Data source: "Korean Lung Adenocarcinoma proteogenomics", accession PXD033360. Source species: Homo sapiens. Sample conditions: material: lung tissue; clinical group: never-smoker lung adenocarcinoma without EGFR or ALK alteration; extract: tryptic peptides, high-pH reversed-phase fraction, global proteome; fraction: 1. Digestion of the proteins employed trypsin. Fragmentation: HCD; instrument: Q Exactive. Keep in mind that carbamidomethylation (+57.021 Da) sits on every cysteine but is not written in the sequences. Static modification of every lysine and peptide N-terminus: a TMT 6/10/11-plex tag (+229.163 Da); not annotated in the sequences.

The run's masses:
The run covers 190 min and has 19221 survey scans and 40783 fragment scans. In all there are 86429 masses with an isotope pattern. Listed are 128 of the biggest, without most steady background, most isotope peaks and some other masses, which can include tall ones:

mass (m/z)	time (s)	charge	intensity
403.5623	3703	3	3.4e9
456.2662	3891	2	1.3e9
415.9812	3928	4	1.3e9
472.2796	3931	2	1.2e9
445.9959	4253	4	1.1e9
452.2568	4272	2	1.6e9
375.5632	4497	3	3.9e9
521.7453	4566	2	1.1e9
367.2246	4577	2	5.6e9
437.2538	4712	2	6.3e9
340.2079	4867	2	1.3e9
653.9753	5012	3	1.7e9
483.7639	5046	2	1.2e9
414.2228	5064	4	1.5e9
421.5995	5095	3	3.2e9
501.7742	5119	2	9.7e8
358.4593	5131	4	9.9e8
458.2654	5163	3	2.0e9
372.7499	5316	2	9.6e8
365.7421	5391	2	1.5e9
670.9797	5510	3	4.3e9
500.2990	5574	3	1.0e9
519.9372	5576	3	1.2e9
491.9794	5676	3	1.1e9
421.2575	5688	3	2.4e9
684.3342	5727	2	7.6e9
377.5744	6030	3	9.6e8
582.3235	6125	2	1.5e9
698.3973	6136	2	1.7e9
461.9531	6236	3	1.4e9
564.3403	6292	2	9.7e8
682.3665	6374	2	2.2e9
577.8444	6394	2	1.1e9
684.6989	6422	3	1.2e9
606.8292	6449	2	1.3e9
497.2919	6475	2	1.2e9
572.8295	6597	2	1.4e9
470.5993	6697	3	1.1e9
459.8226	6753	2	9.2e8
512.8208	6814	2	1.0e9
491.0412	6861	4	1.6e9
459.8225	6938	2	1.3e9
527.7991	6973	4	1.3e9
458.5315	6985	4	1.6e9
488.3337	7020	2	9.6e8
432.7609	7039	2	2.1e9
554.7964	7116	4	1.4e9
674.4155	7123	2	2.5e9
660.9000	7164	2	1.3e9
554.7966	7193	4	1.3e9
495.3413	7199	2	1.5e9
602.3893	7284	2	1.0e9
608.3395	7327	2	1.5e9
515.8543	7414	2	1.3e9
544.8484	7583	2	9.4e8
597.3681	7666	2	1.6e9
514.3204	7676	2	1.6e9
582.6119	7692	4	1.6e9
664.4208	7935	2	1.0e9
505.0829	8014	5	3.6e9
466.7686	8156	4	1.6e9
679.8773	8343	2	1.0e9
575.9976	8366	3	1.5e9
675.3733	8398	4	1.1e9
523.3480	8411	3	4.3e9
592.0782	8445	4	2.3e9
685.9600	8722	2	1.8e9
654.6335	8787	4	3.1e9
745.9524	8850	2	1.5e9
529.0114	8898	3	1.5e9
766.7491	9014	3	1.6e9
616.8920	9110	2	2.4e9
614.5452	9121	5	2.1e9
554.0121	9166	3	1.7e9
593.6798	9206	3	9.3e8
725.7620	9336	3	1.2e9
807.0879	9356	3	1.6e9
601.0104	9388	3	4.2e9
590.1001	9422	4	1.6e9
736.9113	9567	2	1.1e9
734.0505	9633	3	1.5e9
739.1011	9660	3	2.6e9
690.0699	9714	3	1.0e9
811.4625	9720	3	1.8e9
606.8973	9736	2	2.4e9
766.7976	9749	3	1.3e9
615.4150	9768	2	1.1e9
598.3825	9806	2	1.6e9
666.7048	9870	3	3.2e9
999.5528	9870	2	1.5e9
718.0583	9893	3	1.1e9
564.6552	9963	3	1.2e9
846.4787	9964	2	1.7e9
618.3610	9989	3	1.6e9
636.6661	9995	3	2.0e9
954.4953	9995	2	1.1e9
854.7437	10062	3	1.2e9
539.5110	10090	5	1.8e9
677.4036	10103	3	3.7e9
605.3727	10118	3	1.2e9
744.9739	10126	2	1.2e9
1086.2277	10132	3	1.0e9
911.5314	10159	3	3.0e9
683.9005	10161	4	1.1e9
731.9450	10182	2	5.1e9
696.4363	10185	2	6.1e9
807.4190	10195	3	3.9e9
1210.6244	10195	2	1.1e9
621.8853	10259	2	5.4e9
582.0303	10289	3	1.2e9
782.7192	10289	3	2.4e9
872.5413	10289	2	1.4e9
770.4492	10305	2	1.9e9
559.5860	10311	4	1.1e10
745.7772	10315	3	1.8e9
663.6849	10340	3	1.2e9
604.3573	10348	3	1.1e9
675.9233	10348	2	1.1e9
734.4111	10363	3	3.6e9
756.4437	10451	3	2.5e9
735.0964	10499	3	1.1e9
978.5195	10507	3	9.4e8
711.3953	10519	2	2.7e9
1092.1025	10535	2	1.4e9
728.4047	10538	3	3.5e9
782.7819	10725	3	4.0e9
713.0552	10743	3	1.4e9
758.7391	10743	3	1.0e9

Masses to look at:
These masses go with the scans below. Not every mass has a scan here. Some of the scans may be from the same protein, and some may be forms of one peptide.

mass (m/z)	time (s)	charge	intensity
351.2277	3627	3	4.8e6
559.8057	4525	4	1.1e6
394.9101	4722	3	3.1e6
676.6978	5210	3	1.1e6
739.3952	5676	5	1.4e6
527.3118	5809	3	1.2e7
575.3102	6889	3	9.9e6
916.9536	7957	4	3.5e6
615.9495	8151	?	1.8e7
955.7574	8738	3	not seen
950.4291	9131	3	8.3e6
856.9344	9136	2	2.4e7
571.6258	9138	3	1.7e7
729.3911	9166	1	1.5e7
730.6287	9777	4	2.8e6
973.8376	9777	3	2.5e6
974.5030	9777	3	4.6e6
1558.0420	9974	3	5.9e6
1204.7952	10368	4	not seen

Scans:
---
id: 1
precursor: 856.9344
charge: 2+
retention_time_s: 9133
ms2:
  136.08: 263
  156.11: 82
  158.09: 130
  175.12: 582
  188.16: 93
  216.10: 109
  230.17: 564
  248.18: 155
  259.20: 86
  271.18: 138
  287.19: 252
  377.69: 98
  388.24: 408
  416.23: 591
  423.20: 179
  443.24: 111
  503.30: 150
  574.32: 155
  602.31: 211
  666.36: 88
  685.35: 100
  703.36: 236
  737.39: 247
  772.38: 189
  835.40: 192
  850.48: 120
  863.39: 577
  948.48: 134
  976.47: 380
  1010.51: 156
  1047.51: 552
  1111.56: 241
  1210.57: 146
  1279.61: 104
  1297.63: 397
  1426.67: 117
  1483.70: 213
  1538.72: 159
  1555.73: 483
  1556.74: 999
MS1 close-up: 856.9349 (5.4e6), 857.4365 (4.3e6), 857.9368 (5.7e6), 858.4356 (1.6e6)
Proposed peptide: GEWTCIAYSQLR, very strong
Protein: Fibronectin (FN1, P02751)
Ions assigned: y1 (175.12), y4 (503.30), y5 (666.36), y6 (737.39), y7 (850.48), y8 (1010.51), y9 (1111.56), y11 (1426.67), b1 (287.19), b2 (416.23), b3 (602.31), b4 (703.36), b5 (863.39), b6 (976.47), b7 (1047.51), b8 (1210.57), y1-NH3 (158.09), y2-NH3 (271.18), b4-H2O (685.35), b9-H2O (1279.61), a1 (259.20), a2 (388.24), a3 (574.32), a5 (835.40), a6 (948.48), int(SQ) (216.10), imm. Y (136.08), cleaved tag (230.17)

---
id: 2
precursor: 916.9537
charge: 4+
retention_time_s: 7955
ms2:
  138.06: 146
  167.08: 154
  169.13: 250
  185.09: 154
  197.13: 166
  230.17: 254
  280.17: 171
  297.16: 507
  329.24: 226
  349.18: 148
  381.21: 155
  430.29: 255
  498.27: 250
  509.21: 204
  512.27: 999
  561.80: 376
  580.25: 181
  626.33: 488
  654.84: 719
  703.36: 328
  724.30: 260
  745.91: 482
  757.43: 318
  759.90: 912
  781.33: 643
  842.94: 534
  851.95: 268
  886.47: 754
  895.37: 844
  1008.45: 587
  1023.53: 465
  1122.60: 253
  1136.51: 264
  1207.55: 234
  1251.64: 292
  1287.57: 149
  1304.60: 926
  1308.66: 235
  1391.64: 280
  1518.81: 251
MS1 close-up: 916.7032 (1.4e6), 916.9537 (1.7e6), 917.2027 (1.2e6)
Proposed peptide: VTPTEEHVEGPLPSPVTNGTSPAQLNGGSACSSR selected as M+2, moderate or VTPTEEHVEGPLPSPVTN(+0.98)GTSPAQLNGGSACSSR selected as M+1, very weak
A deamidated peptide is hard to tell from a heavier isotope of the unmodified one.
Protein: Na(+)/H(+) exchange regulatory cofactor NHE-RF2 (NHERF2, Q15599)
Ions assigned (top candidate): y3 (349.18), y4 (509.21), y5 (580.25), y7 (724.30), y8 (781.33), y9 (895.37), y10 (1008.45), y11 (1136.51), y12 (1207.55), y13 (1304.60), y14 (1391.64), b1 (329.24), b2 (430.29), b5 (757.43), b6 (886.47), b7 (1023.53), b7++ (512.27), b8 (1122.60), b8++ (561.80), b9 (1251.64), b9++ (626.33), b10 (1308.66), b10++ (654.84), b11++ (703.36), b12 (1518.81), b12++ (759.90), b14++ (851.95), y13-NH3 (1287.57), b14-H2O++ (842.94), int(PS-H2O) (167.08), int(PV-CO) (169.13), int(PS) (185.09), int(PV) (197.13), int(PAQ) (297.16), int(PSPV) (381.21), cleaved tag (230.17)

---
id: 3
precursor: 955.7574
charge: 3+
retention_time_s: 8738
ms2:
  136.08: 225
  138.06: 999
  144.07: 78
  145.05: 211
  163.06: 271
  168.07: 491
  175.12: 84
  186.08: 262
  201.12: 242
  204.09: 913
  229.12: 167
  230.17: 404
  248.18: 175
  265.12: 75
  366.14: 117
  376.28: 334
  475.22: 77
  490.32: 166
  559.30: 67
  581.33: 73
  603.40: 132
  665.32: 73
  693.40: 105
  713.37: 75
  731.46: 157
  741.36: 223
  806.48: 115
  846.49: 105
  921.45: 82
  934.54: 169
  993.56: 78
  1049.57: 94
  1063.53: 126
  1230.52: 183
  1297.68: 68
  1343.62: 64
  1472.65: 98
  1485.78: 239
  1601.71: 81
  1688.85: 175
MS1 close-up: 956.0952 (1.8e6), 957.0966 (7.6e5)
Proposed peptide: FGFCPM(+15.99)AAHEEICTTNEGVMYR, strong
Protein: Fibronectin (FN1, P02751)
Ions assigned: y1 (175.12), y10 (1230.52), y11 (1343.62), y12 (1472.65), y13 (1601.71), b3 (581.33), b4 (741.36), b6-CH4SO (921.45), b8-CH4SO (1063.53), a4 (713.37), imm. Y (136.08), cleaved tag (230.17)

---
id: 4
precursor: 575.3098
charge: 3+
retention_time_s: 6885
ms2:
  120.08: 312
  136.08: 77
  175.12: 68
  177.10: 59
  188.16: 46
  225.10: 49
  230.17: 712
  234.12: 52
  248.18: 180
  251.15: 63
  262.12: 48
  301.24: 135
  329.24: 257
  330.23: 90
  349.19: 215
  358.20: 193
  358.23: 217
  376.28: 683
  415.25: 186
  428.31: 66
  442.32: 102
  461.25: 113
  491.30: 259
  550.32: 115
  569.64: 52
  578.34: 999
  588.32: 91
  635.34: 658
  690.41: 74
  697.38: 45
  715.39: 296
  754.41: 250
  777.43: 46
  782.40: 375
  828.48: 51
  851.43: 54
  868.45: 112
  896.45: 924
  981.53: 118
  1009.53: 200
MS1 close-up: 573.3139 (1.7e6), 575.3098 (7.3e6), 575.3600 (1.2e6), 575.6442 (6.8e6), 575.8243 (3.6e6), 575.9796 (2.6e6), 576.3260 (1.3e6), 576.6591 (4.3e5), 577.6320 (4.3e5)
Proposed peptide: QGYGFNLHSDK, very strong
Protein: Na(+)/H(+) exchange regulatory cofactor NHE-RF2 (NHERF2, Q15599)
Ions assigned: y1 (376.28), y2 (491.30), y3 (578.34), y4 (715.39), y4++ (358.20), y5 (828.48), b1 (358.23), b2 (415.25), b4 (635.34), b5 (782.40), b6 (896.45), b7 (1009.53), y4-H2O (697.38), y4-H2O++ (349.19), a1 (330.23), a3 (550.32), a5 (754.41), a6 (868.45), a7 (981.53), precursor-NH3+++ (569.64), int(HS) (225.10), int(FN-CO) (234.12), int(LH) (251.15), int(FN) (262.12), imm. F (120.08), imm. Y (136.08), cleaved tag (230.17)

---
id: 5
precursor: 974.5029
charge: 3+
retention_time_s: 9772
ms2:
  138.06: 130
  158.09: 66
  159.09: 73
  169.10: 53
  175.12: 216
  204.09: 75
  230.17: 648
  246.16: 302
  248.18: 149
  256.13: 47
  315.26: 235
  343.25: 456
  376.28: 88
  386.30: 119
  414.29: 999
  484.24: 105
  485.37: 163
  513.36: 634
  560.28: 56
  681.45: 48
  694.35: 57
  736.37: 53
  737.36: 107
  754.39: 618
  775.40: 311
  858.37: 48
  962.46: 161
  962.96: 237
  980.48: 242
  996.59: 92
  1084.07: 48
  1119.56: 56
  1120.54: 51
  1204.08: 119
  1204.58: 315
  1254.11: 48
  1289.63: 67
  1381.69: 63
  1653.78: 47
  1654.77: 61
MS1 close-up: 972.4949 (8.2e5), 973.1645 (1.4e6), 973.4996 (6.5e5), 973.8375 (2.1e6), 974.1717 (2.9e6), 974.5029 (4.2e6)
Proposed peptide: LAVPASLDVCDNWLRPEPPGQEAR selected as M+2, strong
Protein: MICAL-like protein 2 (MICALL2, Q8IY33)
Ions assigned: y1 (175.12), y2 (246.16), y5 (560.28), y7 (754.39), y9 (980.48), y13++ (775.40), y16++ (962.46), y21++ (1204.08), b1 (343.25), b2 (414.29), b3 (513.36), b5 (681.45), b8 (996.59), y1-NH3 (158.09), y7-H2O (736.37), y7-NH3 (737.36), y10-NH3 (1119.56), a1 (315.26), a2 (386.30), a3 (485.37), int(PA) (169.10), int(PAS) (256.13), int(PASLD) (484.24), imm. W (159.09), cleaved tag (230.17), y16++ isotope (962.96), y21++ isotope (1204.58)

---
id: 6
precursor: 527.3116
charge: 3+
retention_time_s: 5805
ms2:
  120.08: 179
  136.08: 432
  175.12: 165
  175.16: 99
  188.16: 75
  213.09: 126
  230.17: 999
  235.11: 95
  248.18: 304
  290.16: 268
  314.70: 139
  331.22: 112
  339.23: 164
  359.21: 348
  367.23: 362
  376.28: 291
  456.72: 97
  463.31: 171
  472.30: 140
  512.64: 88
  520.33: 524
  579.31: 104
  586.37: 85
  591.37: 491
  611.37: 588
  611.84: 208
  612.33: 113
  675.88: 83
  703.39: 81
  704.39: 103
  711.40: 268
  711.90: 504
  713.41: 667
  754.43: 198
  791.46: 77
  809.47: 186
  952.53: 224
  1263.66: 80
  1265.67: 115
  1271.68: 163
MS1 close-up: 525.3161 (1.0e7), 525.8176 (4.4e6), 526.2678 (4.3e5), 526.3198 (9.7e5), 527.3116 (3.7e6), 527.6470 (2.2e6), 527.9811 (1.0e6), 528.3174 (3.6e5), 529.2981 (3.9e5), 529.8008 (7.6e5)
Proposed peptide: EIRPTYAGSK, very strong
Protein: Cyclin-dependent kinase 2-associated protein 1 (CDK2AP1, O14519) (or a close relative)
Ions assigned: y1 (376.28), y2 (463.31), y3 (520.33), y4 (591.37), y5 (754.43), y7 (952.53), b1 (359.21), b2 (472.30), b3++ (314.70), b5-NH3 (809.47), a1 (331.22), int(YA) (235.11), imm. Y (136.08), cleaved tag (230.17)

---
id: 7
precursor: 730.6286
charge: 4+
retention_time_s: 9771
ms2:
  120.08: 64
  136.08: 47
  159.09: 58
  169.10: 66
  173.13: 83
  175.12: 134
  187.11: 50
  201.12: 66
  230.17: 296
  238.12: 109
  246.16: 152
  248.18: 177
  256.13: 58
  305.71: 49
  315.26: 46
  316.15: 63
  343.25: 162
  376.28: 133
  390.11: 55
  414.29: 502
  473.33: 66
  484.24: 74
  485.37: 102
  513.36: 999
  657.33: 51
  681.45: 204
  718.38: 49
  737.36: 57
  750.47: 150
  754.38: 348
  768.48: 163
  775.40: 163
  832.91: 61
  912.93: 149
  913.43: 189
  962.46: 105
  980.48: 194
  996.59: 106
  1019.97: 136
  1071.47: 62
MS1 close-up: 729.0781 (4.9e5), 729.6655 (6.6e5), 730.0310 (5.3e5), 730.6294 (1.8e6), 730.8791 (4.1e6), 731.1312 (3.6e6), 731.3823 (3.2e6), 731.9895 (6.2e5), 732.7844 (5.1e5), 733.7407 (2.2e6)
Proposed peptide: LAVPASLDVCDNWLRPEPPGQEAR, very strong
Protein: MICAL-like protein 2 (MICALL2, Q8IY33)
Ions assigned: y1 (175.12), y2 (246.16), y6 (657.33), y7 (754.38), y9 (980.48), y12++ (718.38), y13++ (775.40), y14++ (832.91), y15++ (912.93), y16++ (962.46), y17++ (1019.97), b1 (343.25), b2 (414.29), b3 (513.36), b5 (681.45), b6 (768.48), b8 (996.59), y7-NH3 (737.36), b6-H2O (750.47), a1 (315.26), a3 (485.37), int(PA) (169.10), int(SL-CO) (173.13), int(SL) (201.12), int(PAS-H2O) (238.12), int(PAS) (256.13), int(SLD) (316.15), int(CDN) (390.11), int(PASLD) (484.24), imm. W (159.09), cleaved tag (230.17), y15++ isotope (913.43)

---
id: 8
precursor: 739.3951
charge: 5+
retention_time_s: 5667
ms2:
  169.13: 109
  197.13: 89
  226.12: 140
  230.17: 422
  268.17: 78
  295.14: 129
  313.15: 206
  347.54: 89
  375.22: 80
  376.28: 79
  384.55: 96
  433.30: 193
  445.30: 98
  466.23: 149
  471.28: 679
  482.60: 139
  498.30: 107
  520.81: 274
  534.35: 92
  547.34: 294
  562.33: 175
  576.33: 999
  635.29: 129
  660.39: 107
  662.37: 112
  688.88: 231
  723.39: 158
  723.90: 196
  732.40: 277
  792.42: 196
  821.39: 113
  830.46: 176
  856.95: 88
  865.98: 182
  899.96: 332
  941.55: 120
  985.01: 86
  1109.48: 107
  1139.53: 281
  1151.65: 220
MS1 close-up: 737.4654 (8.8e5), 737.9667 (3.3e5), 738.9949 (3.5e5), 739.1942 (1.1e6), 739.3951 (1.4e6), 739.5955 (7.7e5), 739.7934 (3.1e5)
Proposed peptide: RQAQQM(+15.99)VQPQSPVAVSQSKPGCYDNGK selected as M+1, moderate or RQAQQMVQP(+15.99)QSPVAVSQSKPGCYDNGK selected as M+1, very weak or RQAQQMVQPQSP(+15.99)VAVSQSKPGCYDNGK selected as M+1, very weak
The fragments leave the site open.
Protein: Fibronectin (FN1, P02751)
Ions assigned (top candidate): y1 (376.28), y2 (433.30), y3 (547.34), y4 (662.37), y8 (1139.53), y10++ (792.42), y12++ (899.96), y14++ (985.01), b8-CH4SO (1151.65), int(PVA) (268.17), int(PQS-H2O) (295.14), int(PQS) (313.15), int(SQSK) (660.39), cleaved tag (230.17)

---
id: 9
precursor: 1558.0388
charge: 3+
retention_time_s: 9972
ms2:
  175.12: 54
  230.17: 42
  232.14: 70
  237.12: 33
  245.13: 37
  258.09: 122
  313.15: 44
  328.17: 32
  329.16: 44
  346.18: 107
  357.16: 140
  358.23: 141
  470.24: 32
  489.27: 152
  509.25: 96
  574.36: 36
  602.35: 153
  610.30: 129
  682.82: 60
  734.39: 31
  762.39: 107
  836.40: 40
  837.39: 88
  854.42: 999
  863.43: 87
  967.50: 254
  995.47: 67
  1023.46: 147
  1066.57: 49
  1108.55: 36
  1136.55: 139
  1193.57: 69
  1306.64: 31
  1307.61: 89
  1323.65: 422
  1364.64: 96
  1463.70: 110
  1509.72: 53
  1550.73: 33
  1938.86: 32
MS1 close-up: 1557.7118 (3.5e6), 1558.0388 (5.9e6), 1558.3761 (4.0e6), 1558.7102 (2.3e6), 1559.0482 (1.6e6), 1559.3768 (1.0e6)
Proposed peptide: QMLCTCLGNGVSCQETAVTQTYGGNSNGEPCVLPFTYNGR selected as M+2, weak or QMLCTCLGNGVSCQETAVTQTYGGNSN(+0.98)GEPCVLPFTYNGR selected as M+1, very weak
A deamidated peptide is hard to tell from a heavier isotope of the unmodified one.
Protein: Fibronectin (FN1, P02751)
Ions assigned (top candidate): y1 (175.12), y2 (232.14), y3 (346.18), y4 (509.25), y5 (610.30), y7 (854.42), y8 (967.50), y9 (1066.57), y11 (1323.65), y13 (1509.72), y18 (1938.86), b1 (358.23), b2 (489.27), b3 (602.35), b4 (762.39), b5 (863.43), b6 (1023.46), b7 (1136.55), b8 (1193.57), b9 (1307.61), b10 (1364.64), b11 (1463.70), b12 (1550.73), y3-NH3 (329.16), y7-H2O (836.40), y7-NH3 (837.39), y11-NH3 (1306.64), a3 (574.36), a4 (734.39), a6 (995.47), a7 (1108.55), int(PF) (245.13), int(PC) (258.09), int(PCV) (357.16), int(PCVL) (470.24), cleaved tag (230.17)

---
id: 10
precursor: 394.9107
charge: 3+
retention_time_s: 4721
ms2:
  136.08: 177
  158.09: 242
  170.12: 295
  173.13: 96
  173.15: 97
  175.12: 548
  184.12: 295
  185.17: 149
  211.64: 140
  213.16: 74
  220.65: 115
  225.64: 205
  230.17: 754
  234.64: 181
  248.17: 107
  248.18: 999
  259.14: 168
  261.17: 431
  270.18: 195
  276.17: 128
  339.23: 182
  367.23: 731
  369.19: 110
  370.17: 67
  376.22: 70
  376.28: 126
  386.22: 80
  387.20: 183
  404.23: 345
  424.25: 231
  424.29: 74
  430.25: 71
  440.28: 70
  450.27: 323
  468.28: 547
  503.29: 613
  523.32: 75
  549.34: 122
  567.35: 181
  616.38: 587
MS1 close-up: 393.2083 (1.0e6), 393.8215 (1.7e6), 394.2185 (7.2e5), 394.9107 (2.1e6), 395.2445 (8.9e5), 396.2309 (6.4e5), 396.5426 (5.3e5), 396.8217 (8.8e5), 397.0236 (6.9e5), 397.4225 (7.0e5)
Proposed peptide: HTVLVQTR, very strong
Protein: Fibronectin (FN1, P02751)
Ions assigned: y1 (175.12), y2 (276.17), y3 (404.23), y4 (503.29), y5 (616.38), b1 (367.23), b1++ (184.12), b2 (468.28), b2++ (234.64), b3 (567.35), y1-NH3 (158.09), y2-NH3 (259.14), y3-H2O (386.22), y3-NH3 (387.20), b2-H2O (450.27), b2-H2O++ (225.64), b3-H2O (549.34), a1 (339.23), a2 (440.28), int(VL-CO) (185.17), int(VL) (213.16), cleaved tag (230.17)

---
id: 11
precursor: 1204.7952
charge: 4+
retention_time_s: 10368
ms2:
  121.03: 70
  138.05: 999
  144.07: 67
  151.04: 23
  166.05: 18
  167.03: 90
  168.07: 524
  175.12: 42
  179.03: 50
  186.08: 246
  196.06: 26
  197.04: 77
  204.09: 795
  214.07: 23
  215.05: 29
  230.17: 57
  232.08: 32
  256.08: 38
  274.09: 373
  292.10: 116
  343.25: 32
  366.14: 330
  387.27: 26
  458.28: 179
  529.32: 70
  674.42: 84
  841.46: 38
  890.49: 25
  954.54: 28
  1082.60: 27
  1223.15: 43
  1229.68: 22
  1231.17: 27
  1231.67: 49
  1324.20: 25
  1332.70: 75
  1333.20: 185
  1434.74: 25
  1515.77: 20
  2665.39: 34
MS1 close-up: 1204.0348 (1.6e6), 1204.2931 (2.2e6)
Proposed peptide: LDAPTNLQFVNETDSTVLVR, glycosylated (about 2353 Da of glycan, composition uncertain), taking the precursor as the M+2 isotope peak, strong
Protein: Fibronectin (FN1, P02751)
Ions assigned: y1 (175.12), y3 (387.27), y6 (674.42), y8 (890.49), b1 (343.25), b2 (458.28), b3 (529.32), b6 (841.46), b7 (954.54), b8 (1082.60), b9 (1229.68), HexNAc fragment (138.05), HexNAc fragment (144.07), HexNAc-2H2O (168.07), HexNAc-H2O (186.08), HexNAc (204.09), HexHexNAc (366.14), Y0++ (1231.17), Y1++ (1332.70), cleaved tag (230.17), Y0++ isotope (1231.67), Y1++ isotope (1333.20)

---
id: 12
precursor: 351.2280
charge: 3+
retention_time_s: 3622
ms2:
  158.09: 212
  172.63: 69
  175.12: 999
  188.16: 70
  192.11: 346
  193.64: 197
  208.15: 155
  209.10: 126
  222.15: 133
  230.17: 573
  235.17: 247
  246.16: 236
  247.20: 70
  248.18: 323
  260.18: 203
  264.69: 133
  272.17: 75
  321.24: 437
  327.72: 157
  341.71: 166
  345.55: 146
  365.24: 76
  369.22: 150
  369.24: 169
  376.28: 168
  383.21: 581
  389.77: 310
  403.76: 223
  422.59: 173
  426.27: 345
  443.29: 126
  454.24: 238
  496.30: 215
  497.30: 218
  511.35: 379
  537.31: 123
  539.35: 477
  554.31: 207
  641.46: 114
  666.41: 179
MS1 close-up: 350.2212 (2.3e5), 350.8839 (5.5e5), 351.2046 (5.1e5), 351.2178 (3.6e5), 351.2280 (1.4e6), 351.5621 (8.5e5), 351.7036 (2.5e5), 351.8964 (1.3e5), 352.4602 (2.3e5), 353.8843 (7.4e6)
Proposed peptide: RGIIHAR, very strong
Protein: Cyclin-dependent kinase 2-associated protein 1 (CDK2AP1, O14519) (or a close relative)
Ions assigned: y1 (175.12), y2 (246.16), y3 (383.21), y3++ (192.11), y4 (496.30), y6 (666.41), b1++ (193.64), b2 (443.29), b2++ (222.15), b5++ (403.76), y1-NH3 (158.09), b2-NH3 (426.27), b3-NH3 (539.35), precursor-NH3+++ (345.55), int(HA) (209.10), cleaved tag (230.17)

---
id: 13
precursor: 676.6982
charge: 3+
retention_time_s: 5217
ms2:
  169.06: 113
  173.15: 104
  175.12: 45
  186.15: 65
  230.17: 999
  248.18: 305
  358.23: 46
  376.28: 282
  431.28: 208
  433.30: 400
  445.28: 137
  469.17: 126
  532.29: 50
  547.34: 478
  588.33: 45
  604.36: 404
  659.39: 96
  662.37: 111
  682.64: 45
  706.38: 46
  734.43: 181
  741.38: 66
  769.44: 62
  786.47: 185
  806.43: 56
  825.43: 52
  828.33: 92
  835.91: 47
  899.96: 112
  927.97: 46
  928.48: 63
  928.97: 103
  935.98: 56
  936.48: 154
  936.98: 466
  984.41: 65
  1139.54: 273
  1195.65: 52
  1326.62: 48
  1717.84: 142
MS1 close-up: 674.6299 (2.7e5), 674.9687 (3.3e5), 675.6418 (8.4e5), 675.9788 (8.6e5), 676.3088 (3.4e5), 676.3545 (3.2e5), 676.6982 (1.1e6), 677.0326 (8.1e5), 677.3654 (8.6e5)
Proposed peptide: SQSKPGCYDNGK, very strong
Protein: Fibronectin (FN1, P02751)
Ions assigned: y1 (376.28), y2 (433.30), y3 (547.34), y4 (662.37), y5 (825.43), y8 (1139.54), b3 (532.29), b4++ (445.28), b9++ (741.38), cleaved tag (230.17)

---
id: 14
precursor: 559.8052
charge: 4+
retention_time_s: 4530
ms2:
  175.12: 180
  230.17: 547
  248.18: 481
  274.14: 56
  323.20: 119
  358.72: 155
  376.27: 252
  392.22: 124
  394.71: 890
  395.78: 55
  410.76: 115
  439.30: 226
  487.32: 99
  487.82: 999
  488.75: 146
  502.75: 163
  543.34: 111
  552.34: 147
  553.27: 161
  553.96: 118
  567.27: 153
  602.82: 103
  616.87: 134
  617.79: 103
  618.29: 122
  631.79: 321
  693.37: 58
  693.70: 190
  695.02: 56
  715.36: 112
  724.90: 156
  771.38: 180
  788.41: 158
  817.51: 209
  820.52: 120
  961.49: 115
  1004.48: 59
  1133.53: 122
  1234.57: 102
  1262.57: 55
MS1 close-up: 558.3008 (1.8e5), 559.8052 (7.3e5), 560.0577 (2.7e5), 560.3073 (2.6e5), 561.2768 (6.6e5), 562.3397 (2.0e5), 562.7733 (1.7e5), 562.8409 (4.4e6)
Proposed peptide: RASEDSEEEPSGKK, very strong
Protein: MICAL-like protein 2 (MICALL2, Q8IY33)
Ions assigned: y1 (376.27), y3++ (395.78), y4++ (439.30), y5++ (487.82), y6++ (552.34), y7++ (616.87), y9++ (724.90), b5 (788.41), b5++ (394.71), b7 (1004.48), b7++ (502.75), b8 (1133.53), b8++ (567.27), b9 (1262.57), b9++ (631.79), y6-H2O++ (543.34), b5-NH3 (771.38), a9 (1234.57), cleaved tag (230.17)

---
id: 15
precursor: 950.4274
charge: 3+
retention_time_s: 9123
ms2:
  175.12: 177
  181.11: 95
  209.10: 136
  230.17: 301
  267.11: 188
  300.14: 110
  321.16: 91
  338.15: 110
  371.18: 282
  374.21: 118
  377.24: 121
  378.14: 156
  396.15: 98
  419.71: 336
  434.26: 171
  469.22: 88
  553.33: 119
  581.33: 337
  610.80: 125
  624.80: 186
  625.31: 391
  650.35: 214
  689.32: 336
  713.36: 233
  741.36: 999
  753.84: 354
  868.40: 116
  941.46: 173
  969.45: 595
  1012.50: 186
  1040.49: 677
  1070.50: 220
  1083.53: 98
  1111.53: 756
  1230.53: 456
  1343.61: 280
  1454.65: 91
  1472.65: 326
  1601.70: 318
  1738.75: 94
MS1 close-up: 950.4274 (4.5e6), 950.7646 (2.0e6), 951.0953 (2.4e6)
Against scan 3, the neutral mass is about 15.99 Da lighter. Recurring here: scan 3's b3, b4, y1, y10, y11, y12 and y13.
Proposed peptide: FGFCPMAAHEEICTTNEGVMYR, very strong
Protein: Fibronectin (FN1, P02751)
Ions assigned: y1 (175.12), y3 (469.22), y5 (625.31), y7 (868.40), y9 (1070.50), y10 (1230.53), y11 (1343.61), y12 (1472.65), y13 (1601.70), y14 (1738.75), b1 (377.24), b2 (434.26), b3 (581.33), b4 (741.36), b6 (969.45), b7 (1040.49), b8 (1111.53), b9++ (624.80), b10++ (689.32), b11++ (753.84), y2-NH3 (321.16), y12-H2O (1454.65), a3 (553.33), a4 (713.36), a6 (941.46), a7 (1012.50), a8 (1083.53), int(AH-CO) (181.11), int(AH) (209.10), int(HE) (267.11), int(PMA) (300.14), int(AHE) (338.15), int(HEE-H2O) (378.14), int(HEE) (396.15), cleaved tag (230.17)

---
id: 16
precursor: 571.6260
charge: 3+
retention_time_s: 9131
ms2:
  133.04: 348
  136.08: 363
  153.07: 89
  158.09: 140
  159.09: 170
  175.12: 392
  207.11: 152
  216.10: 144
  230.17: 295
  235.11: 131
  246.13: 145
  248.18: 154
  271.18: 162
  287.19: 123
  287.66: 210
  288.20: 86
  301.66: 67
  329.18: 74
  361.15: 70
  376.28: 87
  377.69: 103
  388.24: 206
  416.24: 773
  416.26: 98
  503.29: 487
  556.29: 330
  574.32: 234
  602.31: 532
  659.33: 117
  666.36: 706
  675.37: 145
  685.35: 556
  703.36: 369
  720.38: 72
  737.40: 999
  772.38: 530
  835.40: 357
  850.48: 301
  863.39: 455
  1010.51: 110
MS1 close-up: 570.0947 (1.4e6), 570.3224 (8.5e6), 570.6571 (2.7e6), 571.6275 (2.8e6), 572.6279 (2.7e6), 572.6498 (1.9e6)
The same neutral mass as scan 1, in a different charge state and at about the same time. Shared peaks include scan 1's b4, b5, y1, y4, y5, y6, y7 and y8.
Proposed peptide: GEWTCIAYSQLR, very strong
Protein: Fibronectin (FN1, P02751)
Ions assigned: y1 (175.12), y2 (288.20), y3 (416.26), y4 (503.29), y5 (666.36), y6 (737.40), y7 (850.48), y8 (1010.51), b1 (287.19), b2 (416.24), b3 (602.31), b4 (703.36), b5 (863.39), y1-NH3 (158.09), y2-NH3 (271.18), b4-H2O (685.35), a2 (388.24), a3 (574.32), a4 (675.37), a5 (835.40), int(AY-CO) (207.11), int(SQ) (216.10), int(AY) (235.11), int(SQL) (329.18), imm. C(cam) (133.04), imm. Y (136.08), imm. W (159.09), cleaved tag (230.17)

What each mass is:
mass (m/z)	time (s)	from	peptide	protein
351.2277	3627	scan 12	RGIIHAR	CDK2AP1 (or a close relative)
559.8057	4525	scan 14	RASEDSEEEPSGKK	MICALL2
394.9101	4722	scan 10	HTVLVQTR	FN1
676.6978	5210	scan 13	SQSKPGCYDNGK	FN1
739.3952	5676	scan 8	RQAQQM(+15.99)VQPQSPVAVSQSKPGCYDNGK selected as M+1 (site uncertain)	FN1
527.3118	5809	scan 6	EIRPTYAGSK	CDK2AP1 (or a close relative)
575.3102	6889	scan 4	QGYGFNLHSDK	NHERF2
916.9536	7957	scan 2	VTPTEEHVEGPLPSPVTNGTSPAQLNGGSACSSR selected as M+2 (uncertain)	NHERF2
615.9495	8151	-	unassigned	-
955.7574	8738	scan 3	FGFCPM(+15.99)AAHEEICTTNEGVMYR	FN1
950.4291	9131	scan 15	FGFCPMAAHEEICTTNEGVMYR	FN1
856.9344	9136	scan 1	GEWTCIAYSQLR	FN1
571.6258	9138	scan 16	GEWTCIAYSQLR	FN1
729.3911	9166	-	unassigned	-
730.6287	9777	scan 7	LAVPASLDVCDNWLRPEPPGQEAR	MICALL2
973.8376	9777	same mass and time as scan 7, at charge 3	LAVPASLDVCDNWLRPEPPGQEAR	MICALL2
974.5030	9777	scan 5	LAVPASLDVCDNWLRPEPPGQEAR selected as M+2	MICALL2
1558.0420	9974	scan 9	QMLCTCLGNGVSCQETAVTQTYGGNSNGEPCVLPFTYNGR selected as M+2 (uncertain)	FN1
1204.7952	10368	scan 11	LDAPTNLQFVNETDSTVLVR with an N-glycan of about 2353 Da, composition not settled, taking the precursor as the M+2 isotope peak	FN1

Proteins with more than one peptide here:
- Scans 1, 3, 8, 9, 10, 11, 13, 15 and 16: 7 peptides of Fibronectin (FN1, P02751). These scans cover residues 31-57, 330-369, 404-411, 458-479, 504-515 and 997-1016 of its 2477 residues.
- Scans 2 and 4: 2 peptides of Na(+)/H(+) exchange regulatory cofactor NHE-RF2 (NHERF2, Q15599). These scans cover residues 159-169 and 241-274 of its 337 residues.
- Scans 5, 7 and 14: 2 peptides of MICAL-like protein 2 (MICALL2, Q8IY33). These scans cover residues 120-133 and 667-690 of its 904 residues.
- Scans 6 and 12: 2 peptides of Cyclin-dependent kinase 2-associated protein 1 (CDK2AP1, O14519). These scans cover residues 76-85 and 93-99 of its 115 residues. Each could also come from a close relative.